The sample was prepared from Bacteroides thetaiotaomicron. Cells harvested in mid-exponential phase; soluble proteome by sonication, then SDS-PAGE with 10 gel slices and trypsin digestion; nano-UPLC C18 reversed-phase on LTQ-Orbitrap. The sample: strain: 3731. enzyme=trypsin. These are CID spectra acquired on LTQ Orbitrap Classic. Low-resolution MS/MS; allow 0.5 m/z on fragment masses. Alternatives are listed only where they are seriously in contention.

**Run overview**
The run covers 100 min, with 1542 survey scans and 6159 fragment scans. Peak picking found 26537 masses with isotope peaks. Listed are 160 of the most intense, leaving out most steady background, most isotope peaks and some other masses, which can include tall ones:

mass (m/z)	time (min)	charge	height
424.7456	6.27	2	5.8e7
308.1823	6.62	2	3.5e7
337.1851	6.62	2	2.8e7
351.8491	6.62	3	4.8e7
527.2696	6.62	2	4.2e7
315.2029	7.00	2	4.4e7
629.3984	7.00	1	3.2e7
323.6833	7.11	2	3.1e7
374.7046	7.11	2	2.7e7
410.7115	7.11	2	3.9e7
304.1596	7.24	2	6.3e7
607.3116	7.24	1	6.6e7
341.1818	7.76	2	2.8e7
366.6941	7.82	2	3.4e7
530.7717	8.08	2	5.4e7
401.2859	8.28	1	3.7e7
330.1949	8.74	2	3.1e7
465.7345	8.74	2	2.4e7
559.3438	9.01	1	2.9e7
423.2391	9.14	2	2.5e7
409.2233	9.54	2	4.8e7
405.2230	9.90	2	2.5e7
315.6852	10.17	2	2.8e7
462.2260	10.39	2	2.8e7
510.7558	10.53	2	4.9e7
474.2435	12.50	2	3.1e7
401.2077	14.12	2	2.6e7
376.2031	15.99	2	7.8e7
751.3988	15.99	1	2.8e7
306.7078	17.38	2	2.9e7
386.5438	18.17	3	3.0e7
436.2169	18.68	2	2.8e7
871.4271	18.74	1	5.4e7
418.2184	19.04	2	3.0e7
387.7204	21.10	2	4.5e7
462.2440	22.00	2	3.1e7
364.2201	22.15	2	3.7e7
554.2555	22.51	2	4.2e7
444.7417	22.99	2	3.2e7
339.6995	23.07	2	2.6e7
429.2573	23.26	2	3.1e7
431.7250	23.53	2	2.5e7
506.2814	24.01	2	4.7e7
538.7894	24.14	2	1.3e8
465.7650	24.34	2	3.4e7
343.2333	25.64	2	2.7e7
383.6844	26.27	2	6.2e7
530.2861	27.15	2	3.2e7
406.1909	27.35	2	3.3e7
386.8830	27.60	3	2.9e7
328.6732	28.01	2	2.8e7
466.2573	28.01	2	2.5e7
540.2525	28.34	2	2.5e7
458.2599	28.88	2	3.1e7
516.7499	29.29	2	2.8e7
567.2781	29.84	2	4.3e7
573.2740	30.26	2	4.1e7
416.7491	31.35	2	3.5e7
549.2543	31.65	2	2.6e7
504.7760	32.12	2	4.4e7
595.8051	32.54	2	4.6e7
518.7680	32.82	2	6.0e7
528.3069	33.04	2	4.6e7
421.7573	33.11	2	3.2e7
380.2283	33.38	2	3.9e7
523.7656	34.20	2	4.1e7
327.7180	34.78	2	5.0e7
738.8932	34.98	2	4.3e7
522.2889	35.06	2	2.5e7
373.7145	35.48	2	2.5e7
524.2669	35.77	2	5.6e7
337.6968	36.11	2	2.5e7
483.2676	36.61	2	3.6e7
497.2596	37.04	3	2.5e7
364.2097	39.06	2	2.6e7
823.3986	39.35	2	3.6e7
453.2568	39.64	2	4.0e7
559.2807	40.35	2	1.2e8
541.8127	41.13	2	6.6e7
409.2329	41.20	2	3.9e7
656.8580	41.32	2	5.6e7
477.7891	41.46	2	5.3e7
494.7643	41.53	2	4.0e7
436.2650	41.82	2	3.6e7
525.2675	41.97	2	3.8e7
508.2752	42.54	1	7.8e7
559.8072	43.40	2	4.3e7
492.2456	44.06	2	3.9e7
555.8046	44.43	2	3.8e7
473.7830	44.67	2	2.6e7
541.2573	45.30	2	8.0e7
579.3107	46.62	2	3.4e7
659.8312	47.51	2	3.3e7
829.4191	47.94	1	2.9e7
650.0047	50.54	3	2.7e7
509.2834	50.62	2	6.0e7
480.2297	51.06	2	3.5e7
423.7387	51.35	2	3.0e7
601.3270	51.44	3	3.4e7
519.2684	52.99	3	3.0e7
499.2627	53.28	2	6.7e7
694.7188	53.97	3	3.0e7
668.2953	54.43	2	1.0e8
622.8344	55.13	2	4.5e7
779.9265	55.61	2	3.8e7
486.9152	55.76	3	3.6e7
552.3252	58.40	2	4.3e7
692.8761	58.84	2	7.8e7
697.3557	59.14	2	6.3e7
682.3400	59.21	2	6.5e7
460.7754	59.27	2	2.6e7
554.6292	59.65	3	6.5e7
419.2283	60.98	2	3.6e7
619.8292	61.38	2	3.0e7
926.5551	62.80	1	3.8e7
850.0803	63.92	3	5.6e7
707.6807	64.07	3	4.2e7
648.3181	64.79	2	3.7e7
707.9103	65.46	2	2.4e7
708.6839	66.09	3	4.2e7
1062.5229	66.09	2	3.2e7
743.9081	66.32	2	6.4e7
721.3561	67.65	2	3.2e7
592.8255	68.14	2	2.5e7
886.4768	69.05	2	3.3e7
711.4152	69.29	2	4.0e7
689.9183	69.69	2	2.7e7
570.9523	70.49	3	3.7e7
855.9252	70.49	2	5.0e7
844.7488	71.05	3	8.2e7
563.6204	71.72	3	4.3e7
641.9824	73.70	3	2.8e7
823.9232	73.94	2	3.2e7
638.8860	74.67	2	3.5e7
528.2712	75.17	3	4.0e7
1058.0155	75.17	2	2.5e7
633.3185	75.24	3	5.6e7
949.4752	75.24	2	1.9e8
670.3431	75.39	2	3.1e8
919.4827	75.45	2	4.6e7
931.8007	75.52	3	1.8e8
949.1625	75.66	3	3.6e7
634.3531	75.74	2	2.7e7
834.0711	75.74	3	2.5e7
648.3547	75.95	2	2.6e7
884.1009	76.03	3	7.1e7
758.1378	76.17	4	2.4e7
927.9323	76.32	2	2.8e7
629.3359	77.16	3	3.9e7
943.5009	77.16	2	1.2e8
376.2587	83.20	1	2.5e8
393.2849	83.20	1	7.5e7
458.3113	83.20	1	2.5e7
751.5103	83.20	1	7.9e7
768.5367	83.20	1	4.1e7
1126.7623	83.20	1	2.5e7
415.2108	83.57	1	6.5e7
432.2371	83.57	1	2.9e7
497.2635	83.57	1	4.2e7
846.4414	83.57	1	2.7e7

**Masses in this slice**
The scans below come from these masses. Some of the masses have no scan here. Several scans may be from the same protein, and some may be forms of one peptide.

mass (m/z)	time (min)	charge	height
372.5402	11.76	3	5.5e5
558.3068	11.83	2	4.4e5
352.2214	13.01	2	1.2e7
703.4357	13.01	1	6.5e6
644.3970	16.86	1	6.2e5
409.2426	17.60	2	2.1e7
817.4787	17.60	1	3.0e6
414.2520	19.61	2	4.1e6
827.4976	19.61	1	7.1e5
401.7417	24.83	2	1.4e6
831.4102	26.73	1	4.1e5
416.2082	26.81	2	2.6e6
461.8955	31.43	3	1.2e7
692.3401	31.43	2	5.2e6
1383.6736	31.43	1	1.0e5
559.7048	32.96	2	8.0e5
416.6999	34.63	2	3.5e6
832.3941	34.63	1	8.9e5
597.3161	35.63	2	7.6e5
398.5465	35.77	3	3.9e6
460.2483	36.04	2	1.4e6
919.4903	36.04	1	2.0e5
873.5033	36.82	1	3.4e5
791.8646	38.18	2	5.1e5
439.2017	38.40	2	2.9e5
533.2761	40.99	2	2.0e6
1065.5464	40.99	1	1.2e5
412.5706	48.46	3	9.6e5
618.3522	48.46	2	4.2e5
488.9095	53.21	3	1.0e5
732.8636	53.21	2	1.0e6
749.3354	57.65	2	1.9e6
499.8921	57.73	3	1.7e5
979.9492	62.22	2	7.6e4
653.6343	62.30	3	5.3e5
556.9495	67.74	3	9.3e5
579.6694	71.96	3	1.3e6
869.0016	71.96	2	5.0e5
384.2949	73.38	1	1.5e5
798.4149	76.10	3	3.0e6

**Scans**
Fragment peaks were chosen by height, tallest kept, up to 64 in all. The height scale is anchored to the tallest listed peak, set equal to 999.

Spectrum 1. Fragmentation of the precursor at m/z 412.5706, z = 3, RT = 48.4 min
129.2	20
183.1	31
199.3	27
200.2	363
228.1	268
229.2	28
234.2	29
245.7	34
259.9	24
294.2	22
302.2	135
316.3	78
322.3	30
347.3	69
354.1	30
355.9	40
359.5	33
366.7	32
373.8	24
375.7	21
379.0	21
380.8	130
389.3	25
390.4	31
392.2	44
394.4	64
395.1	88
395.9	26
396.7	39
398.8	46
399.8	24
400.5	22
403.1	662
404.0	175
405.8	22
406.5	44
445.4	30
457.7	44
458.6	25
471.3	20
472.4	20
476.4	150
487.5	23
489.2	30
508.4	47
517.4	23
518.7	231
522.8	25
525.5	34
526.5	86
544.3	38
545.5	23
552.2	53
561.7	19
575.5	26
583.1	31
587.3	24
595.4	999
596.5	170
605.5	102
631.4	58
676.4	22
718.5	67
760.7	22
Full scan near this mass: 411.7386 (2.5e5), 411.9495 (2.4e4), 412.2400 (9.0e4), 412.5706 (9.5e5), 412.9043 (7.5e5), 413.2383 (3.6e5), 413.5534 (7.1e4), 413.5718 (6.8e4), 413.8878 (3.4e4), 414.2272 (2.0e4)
Best candidate: ALHPVLEELSK (prob. 99%)
What each peak is: y1-H2O at 129.2; y2 at 234.2; b6(2+) at 316.3; b3 at 322.3; y3 at 347.3; b7(2+) at 380.8; y4 at 476.4; y9(2+) at 526.5; y5 at 605.5; b6 at 631.4; y6 at 718.5

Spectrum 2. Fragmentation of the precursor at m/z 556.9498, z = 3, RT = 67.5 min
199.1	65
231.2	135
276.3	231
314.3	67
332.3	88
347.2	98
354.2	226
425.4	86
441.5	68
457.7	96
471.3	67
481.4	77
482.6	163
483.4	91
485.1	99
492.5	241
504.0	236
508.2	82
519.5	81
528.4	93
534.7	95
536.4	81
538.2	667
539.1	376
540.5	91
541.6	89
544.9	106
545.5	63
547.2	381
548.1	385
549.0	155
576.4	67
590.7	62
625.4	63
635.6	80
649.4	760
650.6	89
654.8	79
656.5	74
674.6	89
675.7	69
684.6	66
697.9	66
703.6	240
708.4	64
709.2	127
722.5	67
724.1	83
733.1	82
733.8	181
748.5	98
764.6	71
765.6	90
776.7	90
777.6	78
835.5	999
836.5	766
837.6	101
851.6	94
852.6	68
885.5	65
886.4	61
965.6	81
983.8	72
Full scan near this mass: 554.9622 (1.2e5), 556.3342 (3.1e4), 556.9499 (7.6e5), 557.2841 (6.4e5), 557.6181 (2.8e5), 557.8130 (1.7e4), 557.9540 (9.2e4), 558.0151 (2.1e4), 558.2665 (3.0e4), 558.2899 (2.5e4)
Best candidate: unidentified

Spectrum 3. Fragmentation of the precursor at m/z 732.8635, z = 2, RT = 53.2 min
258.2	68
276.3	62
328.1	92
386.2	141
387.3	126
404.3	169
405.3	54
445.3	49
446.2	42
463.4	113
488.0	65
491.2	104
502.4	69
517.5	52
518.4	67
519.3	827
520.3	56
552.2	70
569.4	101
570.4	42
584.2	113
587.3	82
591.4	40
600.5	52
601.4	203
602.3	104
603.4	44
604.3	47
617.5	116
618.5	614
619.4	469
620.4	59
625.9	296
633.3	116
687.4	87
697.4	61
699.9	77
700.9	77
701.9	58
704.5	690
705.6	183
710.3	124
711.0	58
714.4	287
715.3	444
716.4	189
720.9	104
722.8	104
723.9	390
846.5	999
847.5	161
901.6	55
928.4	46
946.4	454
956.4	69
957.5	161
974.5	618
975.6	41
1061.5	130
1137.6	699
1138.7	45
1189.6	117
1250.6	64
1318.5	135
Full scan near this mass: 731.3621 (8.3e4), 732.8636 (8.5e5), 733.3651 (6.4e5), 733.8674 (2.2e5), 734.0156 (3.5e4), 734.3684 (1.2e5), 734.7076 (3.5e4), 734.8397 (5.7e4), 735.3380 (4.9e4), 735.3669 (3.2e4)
Best candidate: VDIYQIDVDQEK (prob. 99%)
What each peak is: y2-H2O at 258.2; y2 at 276.3; b3 at 328.1; y3-H2O at 386.2; y3 at 404.3; y3+i at 405.3; a4 at 463.4; y8(2+) at 488.0; b4 at 491.2; y4-NH3 at 502.4; y4 at 519.3; y4+i at 520.3; y9(2+) at 569.4; a5 at 591.4; b5-H2O or y5-NH3 at 601.4; y5 at 618.5; y10(2+) at 625.9; a6 at 704.5; b6-H2O at 714.4; precursor-H2O(2+) at 723.9; y7 at 846.5; b7 at 847.5; b8-H2O at 928.4; b8 at 946.4; y8-H2O at 956.4; y8-NH3 at 957.5; y8 at 974.5; y8+i at 975.6; b9 at 1061.5; y9 at 1137.6; y9+i at 1138.7; b10 at 1189.6; y10 at 1250.6; b11 at 1318.5

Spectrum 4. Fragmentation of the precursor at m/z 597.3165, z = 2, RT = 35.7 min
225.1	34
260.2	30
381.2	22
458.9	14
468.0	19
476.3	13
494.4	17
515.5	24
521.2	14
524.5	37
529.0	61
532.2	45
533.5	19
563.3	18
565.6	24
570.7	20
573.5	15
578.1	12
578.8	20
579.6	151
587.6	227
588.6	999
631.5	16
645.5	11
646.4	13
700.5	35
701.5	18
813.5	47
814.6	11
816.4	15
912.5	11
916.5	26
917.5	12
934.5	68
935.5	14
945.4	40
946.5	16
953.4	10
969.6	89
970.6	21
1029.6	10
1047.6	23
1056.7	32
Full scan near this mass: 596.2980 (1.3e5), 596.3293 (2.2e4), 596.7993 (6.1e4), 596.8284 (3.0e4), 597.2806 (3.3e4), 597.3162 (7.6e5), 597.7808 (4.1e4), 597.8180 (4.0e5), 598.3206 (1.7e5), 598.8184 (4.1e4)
Best candidate: HSGVIHSSELK (prob. 99%)
What each peak is: b2 at 225.1; y2 at 260.2; b4 at 381.2; b5 at 494.4; b10(2+) at 524.5; y10(2+) at 529.0; precursor-H2O(2+) at 588.6; y7 at 813.5; y7+i at 814.6; b9-H2O at 916.5; b9-H2O+i at 917.5; b9 at 934.5; b9+i at 935.5; y9 at 969.6; y9+i at 970.6; b10 at 1047.6; y10 at 1056.7

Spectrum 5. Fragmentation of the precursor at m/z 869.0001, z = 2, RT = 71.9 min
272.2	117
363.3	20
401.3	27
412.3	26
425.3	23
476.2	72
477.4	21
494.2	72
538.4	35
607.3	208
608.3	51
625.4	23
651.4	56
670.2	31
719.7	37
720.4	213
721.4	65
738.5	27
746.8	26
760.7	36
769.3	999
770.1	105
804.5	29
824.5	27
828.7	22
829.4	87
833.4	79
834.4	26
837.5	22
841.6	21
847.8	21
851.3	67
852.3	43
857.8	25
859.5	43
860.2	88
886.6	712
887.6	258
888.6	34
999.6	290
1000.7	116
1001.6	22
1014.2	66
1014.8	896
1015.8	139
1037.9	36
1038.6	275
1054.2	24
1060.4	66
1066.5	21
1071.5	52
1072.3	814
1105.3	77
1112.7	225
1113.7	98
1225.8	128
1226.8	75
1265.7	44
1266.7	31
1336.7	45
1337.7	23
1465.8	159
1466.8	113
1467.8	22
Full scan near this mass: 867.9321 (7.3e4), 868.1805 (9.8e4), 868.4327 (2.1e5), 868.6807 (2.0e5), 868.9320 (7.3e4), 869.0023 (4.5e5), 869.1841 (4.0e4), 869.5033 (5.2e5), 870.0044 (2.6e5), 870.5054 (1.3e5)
Best candidate: SIPTLLLIPMKEEPR (prob. 99%)
What each peak is: y2 at 272.2; y3 at 401.3; b6 at 625.4; y12(2+) or b7-H2O at 720.4; b7 at 738.5; y13(2+) at 769.3; precursor-H2O(2+) at 860.2; y7 at 886.6; y7+i at 887.6; y8 at 999.6; y8+i at 1000.7; y9 at 1112.7; y9+i at 1113.7; y10 at 1225.8; y10+i at 1226.8; b12 at 1336.7; b12+i at 1337.7; b13 at 1465.8; b13+i at 1466.8

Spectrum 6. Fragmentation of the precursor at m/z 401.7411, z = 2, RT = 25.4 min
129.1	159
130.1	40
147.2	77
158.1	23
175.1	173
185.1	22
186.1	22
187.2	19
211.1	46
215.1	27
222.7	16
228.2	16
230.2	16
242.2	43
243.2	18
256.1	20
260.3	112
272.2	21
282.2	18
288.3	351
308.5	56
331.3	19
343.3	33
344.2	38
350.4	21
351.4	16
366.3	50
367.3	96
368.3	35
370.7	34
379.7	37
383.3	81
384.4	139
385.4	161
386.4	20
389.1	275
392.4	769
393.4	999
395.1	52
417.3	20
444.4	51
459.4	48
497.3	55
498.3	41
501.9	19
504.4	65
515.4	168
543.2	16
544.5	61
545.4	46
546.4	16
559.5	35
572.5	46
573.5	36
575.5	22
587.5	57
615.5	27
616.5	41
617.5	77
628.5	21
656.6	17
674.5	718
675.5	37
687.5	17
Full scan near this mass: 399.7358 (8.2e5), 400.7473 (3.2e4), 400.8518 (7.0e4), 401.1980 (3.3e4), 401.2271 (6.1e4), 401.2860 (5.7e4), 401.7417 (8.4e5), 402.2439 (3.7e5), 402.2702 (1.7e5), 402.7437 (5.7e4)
Best candidate: KGLSELR (prob. 99%)
What each peak is: y1 at 175.1; b2 at 186.1; y2 at 288.3; precursor-H2O(2+) at 392.4; b5-H2O at 497.3; y4 at 504.4; b5 at 515.4; b6 at 628.5; y6 at 674.5; y6+i at 675.5

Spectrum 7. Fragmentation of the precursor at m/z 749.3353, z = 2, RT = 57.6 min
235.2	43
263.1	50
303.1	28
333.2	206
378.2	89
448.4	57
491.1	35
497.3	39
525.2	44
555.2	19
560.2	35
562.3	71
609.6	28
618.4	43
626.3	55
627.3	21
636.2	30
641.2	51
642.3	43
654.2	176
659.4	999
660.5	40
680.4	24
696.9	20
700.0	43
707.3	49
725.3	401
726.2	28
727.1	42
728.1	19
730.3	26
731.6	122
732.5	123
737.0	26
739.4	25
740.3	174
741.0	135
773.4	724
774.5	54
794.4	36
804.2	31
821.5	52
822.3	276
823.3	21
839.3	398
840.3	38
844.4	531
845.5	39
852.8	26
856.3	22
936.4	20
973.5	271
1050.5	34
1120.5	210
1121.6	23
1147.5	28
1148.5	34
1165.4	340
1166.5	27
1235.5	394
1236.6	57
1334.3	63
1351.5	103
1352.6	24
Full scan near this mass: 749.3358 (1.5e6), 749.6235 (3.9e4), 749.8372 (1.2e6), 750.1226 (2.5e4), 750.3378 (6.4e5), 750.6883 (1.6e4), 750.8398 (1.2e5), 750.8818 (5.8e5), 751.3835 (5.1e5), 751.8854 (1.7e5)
Best candidate: VYDFEANPNDWK (prob. 99%)
What each peak is: a2 at 235.2; b2 at 263.1; y2 at 333.2; b3 at 378.2; y3 at 448.4; a4 at 497.3; b4 at 525.2; y4 at 562.3; y10(2+) at 618.4; a5 at 626.3; b5-H2O at 636.2; b5 at 654.2; y5 at 659.4; y5+i at 660.5; y11(2+) at 700.0; b6-H2O at 707.3; b6 at 725.3; b6+i at 726.2; precursor-H2O(2+) at 740.3; y6 at 773.4; y6+i at 774.5; b7-H2O at 821.5; b7-NH3 at 822.3; b7-NH3+i at 823.3; b7 at 839.3; b7+i at 840.3; y7 at 844.4; y7+i at 845.5; b8 at 936.4; y8 at 973.5; b9 at 1050.5; y9 at 1120.5; y9+i at 1121.6; b10-H2O at 1147.5; b10-NH3 at 1148.5; b10 at 1165.4; b10+i at 1166.5; y10 at 1235.5; y10+i at 1236.6; b11 at 1351.5; b11+i at 1352.6

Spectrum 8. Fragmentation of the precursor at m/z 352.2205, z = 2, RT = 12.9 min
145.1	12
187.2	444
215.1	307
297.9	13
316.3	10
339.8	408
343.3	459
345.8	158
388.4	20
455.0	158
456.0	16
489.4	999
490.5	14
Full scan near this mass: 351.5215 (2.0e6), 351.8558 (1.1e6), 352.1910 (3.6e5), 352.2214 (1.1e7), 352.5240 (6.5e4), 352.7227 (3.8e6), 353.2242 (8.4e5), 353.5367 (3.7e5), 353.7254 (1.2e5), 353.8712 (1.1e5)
Best candidate: TITVAAK (prob. 90%)
What each peak is: a2 at 187.2; b2 at 215.1; precursor-H2O(2+) at 343.3; y5 at 489.4; y5+i at 490.5

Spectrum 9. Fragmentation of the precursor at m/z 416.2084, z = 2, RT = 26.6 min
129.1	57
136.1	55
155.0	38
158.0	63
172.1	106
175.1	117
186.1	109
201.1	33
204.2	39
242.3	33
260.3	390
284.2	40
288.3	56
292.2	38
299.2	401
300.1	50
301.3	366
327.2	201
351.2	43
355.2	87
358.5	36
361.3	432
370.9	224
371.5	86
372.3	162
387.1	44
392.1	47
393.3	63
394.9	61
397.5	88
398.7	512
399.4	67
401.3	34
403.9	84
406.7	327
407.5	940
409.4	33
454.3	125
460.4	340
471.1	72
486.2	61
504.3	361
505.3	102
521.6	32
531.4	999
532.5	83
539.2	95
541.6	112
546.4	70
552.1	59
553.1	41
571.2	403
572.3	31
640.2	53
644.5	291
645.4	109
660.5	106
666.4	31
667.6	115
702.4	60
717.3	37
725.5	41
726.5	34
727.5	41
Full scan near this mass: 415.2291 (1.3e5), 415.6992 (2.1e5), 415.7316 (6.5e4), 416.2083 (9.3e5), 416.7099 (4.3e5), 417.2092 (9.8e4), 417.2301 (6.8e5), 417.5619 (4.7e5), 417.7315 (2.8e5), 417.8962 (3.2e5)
Best candidate: NGEAVWR (prob. 99%)
What each peak is: b2 at 172.1; y1 at 175.1; b3-NH3 at 284.2; b3 at 301.3; b4-NH3 at 355.2; y2 at 361.3; b4 at 372.3; precursor-H2O(2+) at 407.5; b5-NH3 at 454.3; y3 at 460.4; y4 at 531.4; y4+i at 532.5; y5 at 660.5

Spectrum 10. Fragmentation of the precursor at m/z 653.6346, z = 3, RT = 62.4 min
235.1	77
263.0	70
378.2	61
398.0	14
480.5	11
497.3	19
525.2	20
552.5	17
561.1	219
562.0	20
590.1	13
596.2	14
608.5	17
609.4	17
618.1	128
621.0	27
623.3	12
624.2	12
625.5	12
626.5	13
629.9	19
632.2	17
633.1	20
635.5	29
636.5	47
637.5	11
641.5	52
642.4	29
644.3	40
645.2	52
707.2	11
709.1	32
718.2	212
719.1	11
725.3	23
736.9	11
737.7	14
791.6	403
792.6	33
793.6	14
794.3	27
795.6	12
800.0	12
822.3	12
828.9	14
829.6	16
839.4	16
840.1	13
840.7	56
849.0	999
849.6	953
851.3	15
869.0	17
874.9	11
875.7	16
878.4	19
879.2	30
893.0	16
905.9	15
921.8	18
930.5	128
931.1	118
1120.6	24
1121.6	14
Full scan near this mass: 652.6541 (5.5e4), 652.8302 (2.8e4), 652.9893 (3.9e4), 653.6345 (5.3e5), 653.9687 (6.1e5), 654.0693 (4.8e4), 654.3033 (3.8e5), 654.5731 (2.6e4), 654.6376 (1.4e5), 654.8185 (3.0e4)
Against scan 7, this peptide measures about 461.23 Da heavier. The peaks in common include that scan's b2, b3, b4 and b6. Shifted by that mass, divided by the ion's charge: that scan's y2 to 794.3 (y6 here), y5 to 1120.6 (y9 here), y10(2+) to 849.0 (y14(2+) here), y11(2+) to 930.5 (y15(2+) here).
Best candidate: VYDFEANPNDWKFEGK (prob. 99%)
What each peak is: a2 at 235.1; b2 at 263.0; b3 at 378.2; b4 at 525.2; y9(2+) at 561.1; y10(2+) at 618.1; y11-H2O(2+) at 644.3; y12(2+) at 718.2; b6 at 725.3; y13(2+) at 791.6; y6 at 794.3; y14(2+) at 849.0; y15(2+) at 930.5; y9 at 1120.6; y9+i at 1121.6

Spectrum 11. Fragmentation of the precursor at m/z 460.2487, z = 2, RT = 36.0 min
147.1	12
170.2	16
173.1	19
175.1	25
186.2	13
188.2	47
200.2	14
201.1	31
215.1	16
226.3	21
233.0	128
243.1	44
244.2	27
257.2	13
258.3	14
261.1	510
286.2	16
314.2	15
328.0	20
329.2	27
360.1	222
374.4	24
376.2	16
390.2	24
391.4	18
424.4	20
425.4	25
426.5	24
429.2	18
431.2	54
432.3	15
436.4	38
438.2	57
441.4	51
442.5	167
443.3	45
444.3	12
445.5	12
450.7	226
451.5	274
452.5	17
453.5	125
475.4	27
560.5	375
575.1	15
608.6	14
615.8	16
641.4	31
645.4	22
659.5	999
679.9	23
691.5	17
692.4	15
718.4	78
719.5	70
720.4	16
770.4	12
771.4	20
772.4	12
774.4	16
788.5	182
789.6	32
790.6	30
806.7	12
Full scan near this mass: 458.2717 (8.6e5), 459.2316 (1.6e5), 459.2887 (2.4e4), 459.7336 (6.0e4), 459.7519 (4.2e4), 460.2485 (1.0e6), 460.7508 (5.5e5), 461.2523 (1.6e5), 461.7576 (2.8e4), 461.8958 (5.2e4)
Best candidate: MEVVSLNK (prob. 98%)
What each peak is: a2 at 233.0; b2-H2O at 243.1; b2 or y2 at 261.1; b3 at 360.1; y3 at 374.4; precursor-H2O(2+) at 451.5; y5 at 560.5; y6 at 659.5; y7-NH3 at 771.4; y7-NH3+i at 772.4; y7 at 788.5; y7+i at 789.6

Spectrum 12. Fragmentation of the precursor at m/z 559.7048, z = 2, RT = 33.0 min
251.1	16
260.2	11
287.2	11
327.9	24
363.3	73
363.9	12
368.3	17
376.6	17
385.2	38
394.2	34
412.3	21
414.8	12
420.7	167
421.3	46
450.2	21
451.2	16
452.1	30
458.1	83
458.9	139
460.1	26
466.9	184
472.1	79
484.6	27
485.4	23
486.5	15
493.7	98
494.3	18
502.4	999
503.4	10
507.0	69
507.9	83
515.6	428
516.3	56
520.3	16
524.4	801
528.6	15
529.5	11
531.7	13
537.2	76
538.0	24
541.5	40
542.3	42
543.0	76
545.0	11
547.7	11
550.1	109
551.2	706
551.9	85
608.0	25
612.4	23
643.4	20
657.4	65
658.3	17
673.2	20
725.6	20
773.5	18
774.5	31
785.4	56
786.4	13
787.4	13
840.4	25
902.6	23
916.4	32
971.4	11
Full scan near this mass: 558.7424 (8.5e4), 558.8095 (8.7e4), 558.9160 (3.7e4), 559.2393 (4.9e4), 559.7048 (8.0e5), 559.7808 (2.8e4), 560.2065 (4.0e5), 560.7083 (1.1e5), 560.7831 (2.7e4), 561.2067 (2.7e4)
Best candidate: unknown

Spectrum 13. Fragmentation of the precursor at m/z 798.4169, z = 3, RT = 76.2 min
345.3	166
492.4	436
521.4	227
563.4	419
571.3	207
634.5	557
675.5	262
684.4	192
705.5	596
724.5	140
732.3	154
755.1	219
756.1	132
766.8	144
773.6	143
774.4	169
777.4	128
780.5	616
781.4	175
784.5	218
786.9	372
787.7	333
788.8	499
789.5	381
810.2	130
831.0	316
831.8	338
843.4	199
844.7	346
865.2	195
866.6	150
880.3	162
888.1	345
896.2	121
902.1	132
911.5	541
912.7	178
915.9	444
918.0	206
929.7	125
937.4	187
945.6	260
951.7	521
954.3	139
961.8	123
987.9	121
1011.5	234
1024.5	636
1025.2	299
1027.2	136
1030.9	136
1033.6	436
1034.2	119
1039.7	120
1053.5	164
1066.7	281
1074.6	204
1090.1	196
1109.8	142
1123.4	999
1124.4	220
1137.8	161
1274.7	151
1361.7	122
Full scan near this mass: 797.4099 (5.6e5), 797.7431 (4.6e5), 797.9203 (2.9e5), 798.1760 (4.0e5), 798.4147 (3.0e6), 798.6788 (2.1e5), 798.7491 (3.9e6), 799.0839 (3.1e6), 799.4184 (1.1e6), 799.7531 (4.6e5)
Best candidate: VDIYQIDVDQEKELAAAFGIR (prob. 99%)
What each peak is: y3 at 345.3; y4 at 492.4; y5 at 563.4; y6 at 634.5; y7 at 705.5; y14(2+) at 774.4; b13(2+) at 788.8; y15(2+) at 831.8; y16(2+) at 888.1; b16(2+) at 915.9; b17(2+) at 951.7; y18(2+) at 1033.6; b19(2+) at 1053.5; y19(2+) at 1090.1

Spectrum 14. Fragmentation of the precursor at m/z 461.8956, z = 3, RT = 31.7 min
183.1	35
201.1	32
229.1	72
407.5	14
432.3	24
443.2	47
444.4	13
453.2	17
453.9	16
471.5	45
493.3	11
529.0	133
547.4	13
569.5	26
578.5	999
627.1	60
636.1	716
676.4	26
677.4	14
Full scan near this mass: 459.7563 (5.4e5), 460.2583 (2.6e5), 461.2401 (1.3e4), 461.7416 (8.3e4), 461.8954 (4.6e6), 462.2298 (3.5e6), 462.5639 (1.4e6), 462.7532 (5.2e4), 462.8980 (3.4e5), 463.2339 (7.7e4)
Best candidate: IDVDQHEDLATK (prob. 99%)
What each peak is: a2 at 201.1; b2 at 229.1; y4 at 432.3; b4 at 443.2; b4+i at 444.4; y8(2+) at 471.5; y9(2+) at 529.0; y5 at 547.4; y10(2+) at 578.5; y11(2+) at 636.1; y6 at 676.4; y6+i at 677.4

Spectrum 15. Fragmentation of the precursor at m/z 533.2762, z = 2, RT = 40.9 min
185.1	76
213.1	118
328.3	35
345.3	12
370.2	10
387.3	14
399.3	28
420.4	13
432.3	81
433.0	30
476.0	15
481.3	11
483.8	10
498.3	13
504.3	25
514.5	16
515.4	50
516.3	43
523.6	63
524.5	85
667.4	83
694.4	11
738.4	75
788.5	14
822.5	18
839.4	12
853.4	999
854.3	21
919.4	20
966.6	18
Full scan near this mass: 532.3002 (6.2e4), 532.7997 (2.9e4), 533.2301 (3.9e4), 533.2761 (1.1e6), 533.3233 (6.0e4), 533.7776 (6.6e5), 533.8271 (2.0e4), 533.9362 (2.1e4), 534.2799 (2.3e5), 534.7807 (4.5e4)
Best candidate: VIDAYDIEK (prob. 99%)
What each peak is: a2 at 185.1; b2 at 213.1; b3 at 328.3; b4 at 399.3; y4 at 504.3; precursor-H2O(2+) at 524.5; y5 at 667.4; y6 at 738.4; y7 at 853.4; y7+i at 854.3

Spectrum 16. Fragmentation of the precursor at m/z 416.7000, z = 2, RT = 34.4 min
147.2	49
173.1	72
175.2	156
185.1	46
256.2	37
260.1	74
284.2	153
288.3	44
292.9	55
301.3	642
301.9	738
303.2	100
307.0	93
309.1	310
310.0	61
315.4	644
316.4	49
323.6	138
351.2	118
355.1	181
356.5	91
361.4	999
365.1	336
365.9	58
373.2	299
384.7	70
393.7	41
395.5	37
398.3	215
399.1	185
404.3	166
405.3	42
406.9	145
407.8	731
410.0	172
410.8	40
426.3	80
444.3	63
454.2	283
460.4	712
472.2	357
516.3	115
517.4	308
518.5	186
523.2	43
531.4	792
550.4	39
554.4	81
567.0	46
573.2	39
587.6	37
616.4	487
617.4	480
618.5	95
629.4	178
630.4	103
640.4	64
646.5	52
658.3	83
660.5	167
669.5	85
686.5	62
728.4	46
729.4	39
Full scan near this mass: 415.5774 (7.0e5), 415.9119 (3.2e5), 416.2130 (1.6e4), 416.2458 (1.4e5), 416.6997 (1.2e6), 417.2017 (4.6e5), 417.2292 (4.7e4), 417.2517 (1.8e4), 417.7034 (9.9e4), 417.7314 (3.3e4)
Relative to scan 9, the neutral mass is about 0.98 Da heavier. Shared peaks include scan 9's y1, y2, y3, y4 and y5.
Best candidate: N[+0.9840]GEAVWR (prob. 99%)
What each peak is: b2 at 173.1; y1 at 175.2; b3-H2O at 284.2; b4-H2O at 355.1; y2 at 361.4; b4 at 373.2; precursor-H2O(2+) at 407.8; a5 at 444.3; b5-H2O at 454.2; y3 at 460.4; b5 at 472.2; y4 at 531.4; b6-H2O at 640.4; b6 at 658.3; y5 at 660.5

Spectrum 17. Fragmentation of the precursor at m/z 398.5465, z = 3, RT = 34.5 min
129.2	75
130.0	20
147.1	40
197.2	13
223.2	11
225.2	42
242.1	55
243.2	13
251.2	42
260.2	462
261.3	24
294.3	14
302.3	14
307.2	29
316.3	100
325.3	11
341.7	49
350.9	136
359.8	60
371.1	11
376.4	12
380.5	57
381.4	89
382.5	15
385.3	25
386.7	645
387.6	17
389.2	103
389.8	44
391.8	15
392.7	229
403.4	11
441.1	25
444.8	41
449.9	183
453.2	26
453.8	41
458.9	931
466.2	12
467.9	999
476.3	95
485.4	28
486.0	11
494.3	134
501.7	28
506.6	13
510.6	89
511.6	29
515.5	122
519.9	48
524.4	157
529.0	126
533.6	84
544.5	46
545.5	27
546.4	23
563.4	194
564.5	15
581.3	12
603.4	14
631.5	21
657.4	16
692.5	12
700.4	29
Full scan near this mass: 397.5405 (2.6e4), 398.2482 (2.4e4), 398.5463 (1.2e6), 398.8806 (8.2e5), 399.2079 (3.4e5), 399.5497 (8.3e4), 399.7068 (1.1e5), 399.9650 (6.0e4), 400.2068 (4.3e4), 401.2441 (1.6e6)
The same neutral mass as scan 4, in a different charge state. Recurring here: scan 4's b2, b5, b10(2+), y2 and y10(2+).
Best candidate: HSGVIHSSELK (prob. 99%)
What each peak is: y1-H2O at 129.2; y1 at 147.1; b2 at 225.2; y2 at 260.2; b6(2+) at 316.3; y6(2+) or b7-H2O(2+) at 350.9; b7(2+) at 359.8; y3 at 389.2; precursor-H2O(3+) at 392.7; b9-H2O(2+) at 458.9; b9(2+) at 467.9; y4 at 476.3; y9(2+) at 485.4; b5 at 494.3; b10-H2O(2+) at 515.5; b10(2+) at 524.4; y10(2+) at 529.0; y5 at 563.4; y5+i at 564.5; b6 at 631.5

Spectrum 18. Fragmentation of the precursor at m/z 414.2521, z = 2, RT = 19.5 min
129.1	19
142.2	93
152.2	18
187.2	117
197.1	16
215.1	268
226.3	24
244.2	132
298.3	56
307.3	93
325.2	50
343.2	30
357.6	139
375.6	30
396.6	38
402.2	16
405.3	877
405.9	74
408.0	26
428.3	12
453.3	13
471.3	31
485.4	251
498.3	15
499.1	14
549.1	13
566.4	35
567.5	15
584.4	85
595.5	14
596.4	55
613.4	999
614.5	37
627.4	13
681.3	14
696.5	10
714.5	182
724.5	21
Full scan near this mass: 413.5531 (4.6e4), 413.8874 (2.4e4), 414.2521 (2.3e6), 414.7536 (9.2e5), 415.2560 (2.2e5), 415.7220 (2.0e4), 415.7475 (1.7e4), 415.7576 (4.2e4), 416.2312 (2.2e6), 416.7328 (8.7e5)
Best candidate: ITQGALPK (prob. 99%)
What each peak is: a2 at 187.2; b2 at 215.1; y2-H2O at 226.3; y2 at 244.2; y6(2+) at 307.3; b3-H2O at 325.2; b3 at 343.2; y7(2+) at 357.6; precursor-H2O(2+) at 405.3; b5-H2O at 453.3; b5 at 471.3; y5 at 485.4; b6-H2O at 566.4; b6-H2O+i at 567.5; b6 at 584.4; y6-NH3 at 596.4; y6 at 613.4; y6+i at 614.5; y7 at 714.5

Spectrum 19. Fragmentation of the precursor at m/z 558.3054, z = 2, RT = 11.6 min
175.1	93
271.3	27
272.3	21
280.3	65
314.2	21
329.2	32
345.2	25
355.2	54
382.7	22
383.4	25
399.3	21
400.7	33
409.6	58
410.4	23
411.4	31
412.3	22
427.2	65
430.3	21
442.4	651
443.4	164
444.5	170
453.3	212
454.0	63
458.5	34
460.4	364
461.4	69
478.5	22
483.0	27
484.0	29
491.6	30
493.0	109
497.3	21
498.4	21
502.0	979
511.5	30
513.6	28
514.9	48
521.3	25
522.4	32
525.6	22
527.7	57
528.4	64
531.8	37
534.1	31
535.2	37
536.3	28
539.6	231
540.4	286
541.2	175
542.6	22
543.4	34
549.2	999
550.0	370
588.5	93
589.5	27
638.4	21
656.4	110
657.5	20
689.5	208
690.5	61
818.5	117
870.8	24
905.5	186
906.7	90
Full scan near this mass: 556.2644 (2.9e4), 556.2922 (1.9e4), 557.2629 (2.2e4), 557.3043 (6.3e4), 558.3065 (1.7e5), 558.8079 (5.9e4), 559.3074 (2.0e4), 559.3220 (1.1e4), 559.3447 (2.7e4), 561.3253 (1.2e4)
Best candidate: LPSETKPSTR (prob. 99%)
What each peak is: y1 at 175.1; b3-H2O at 280.3; a4 at 399.3; b4 at 427.2; y8-H2O(2+) at 444.5; y8(2+) at 453.3; y4 at 460.4; y4+i at 461.4; y9-H2O(2+) at 493.0; y9(2+) at 502.0; b5 at 528.4; precursor-H2O(2+) at 549.2; y5 at 588.5; y5+i at 589.5; b6-H2O at 638.4; b6 at 656.4; b6+i at 657.5; y6 at 689.5; y6+i at 690.5; y7 at 818.5; y8 at 905.5; y8+i at 906.7

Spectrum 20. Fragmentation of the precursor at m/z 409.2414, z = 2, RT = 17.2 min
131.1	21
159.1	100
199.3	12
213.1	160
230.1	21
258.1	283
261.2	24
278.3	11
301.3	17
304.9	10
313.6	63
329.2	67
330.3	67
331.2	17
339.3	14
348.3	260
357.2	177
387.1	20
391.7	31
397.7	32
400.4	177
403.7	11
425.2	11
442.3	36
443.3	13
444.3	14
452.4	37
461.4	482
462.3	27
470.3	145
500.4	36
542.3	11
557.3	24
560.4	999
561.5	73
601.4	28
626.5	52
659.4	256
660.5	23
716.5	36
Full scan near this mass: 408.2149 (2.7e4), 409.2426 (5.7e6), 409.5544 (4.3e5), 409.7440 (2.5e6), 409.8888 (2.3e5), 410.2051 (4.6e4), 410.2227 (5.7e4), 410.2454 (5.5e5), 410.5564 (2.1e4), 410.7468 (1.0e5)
Best candidate: TGVVLSNK (prob. 99%)
What each peak is: a2 at 131.1; b2 at 159.1; a3 at 230.1; b3 at 258.1; y2 at 261.2; a4 at 329.2; y3 at 348.3; b4 at 357.2; precursor-H2O(2+) at 400.4; a5 at 442.3; b5-H2O at 452.4; y4 at 461.4; y4+i at 462.3; b5 at 470.3; b6 at 557.3; y5 at 560.4; y5+i at 561.5; y6 at 659.4; y6+i at 660.5; y7 at 716.5

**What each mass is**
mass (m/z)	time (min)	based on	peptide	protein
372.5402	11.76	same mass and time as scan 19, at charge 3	LPSETKPSTR	Uncharacterized protein (A0A0P0FFB5)
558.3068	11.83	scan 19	LPSETKPSTR	Uncharacterized protein (A0A0P0FFB5)
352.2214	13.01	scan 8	TITVAAK	rpsQ1
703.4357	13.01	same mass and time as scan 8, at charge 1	TITVAAK	rpsQ1
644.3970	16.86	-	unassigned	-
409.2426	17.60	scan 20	TGVVLSNK	rpsQ1
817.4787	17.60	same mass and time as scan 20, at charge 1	TGVVLSNK	rpsQ1
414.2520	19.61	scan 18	ITQGALPK	trxA
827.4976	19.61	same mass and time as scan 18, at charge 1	ITQGALPK	trxA
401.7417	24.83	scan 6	KGLSELR	tuf
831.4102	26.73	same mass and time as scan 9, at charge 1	NGEAVWR	Thioredoxin (A0A174P8T7)
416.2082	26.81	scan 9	NGEAVWR	Thioredoxin (A0A174P8T7)
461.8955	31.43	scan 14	IDVDQHEDLATK	Thioredoxin (A0A174P8T7)
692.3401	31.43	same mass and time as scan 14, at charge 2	IDVDQHEDLATK	Thioredoxin (A0A174P8T7)
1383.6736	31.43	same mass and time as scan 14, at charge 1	IDVDQHEDLATK	Thioredoxin (A0A174P8T7)
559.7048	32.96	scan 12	unassigned	-
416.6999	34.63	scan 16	N[+0.9840]GEAVWR	Thioredoxin (A0A174P8T7)
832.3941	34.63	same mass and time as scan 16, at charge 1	N[+0.9840]GEAVWR	Thioredoxin (A0A174P8T7)
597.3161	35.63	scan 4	HSGVIHSSELK	Thioredoxin (A0A174P8T7)
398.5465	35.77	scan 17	HSGVIHSSELK	Thioredoxin (A0A174P8T7)
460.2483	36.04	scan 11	MEVVSLNK	trxA
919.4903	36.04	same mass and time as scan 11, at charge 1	MEVVSLNK	trxA
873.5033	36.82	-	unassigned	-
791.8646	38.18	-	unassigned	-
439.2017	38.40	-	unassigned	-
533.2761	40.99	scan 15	VIDAYDIEK	Uncharacterized protein (A0A0P0FFB5)
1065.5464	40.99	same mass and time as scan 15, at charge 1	VIDAYDIEK	Uncharacterized protein (A0A0P0FFB5)
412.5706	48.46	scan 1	ALHPVLEELSK	trxA
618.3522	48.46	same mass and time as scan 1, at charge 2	ALHPVLEELSK	trxA
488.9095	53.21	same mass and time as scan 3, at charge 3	VDIYQIDVDQEK	trxA
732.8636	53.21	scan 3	VDIYQIDVDQEK	trxA
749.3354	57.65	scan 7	VYDFEANPNDWK	trxA
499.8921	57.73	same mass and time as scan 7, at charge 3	VYDFEANPNDWK	trxA
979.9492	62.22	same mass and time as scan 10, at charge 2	VYDFEANPNDWKFEGK	trxA
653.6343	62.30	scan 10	VYDFEANPNDWKFEGK	trxA
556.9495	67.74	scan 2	unassigned	-
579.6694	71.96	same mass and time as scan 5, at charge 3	SIPTLLLIPMKEEPR	trxA
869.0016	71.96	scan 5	SIPTLLLIPMKEEPR	trxA
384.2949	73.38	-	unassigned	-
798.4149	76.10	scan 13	VDIYQIDVDQEKELAAAFGIR	trxA

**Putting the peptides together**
- Scans 1, 3, 5, 7, 10, 11, 13 and 18: 8 peptides of Thioredoxin (trxA, A0A0P0ET65). These scans cover residues 40-47, 54-69, 86-96 and 102-145 of its 164 residues.
- Scans 4, 9, 14, 16 and 17: 3 peptides of Thioredoxin (ERS852557_01063, A0A174P8T7). These scans cover residues 49-60 and 74-91 of its 99 residues.
- Scans 8 and 20: 2 peptides of Small ribosomal subunit protein uS17A (rpsQ1, Q8A485). These scans cover residues 15-22 and 26-32 of its 89 residues.
- Scans 15 and 19: 2 peptides of Uncharacterized protein (DW780_08315, A0A0P0FFB5). These scans cover residues 7-15 and 58-67 of its 72 residues.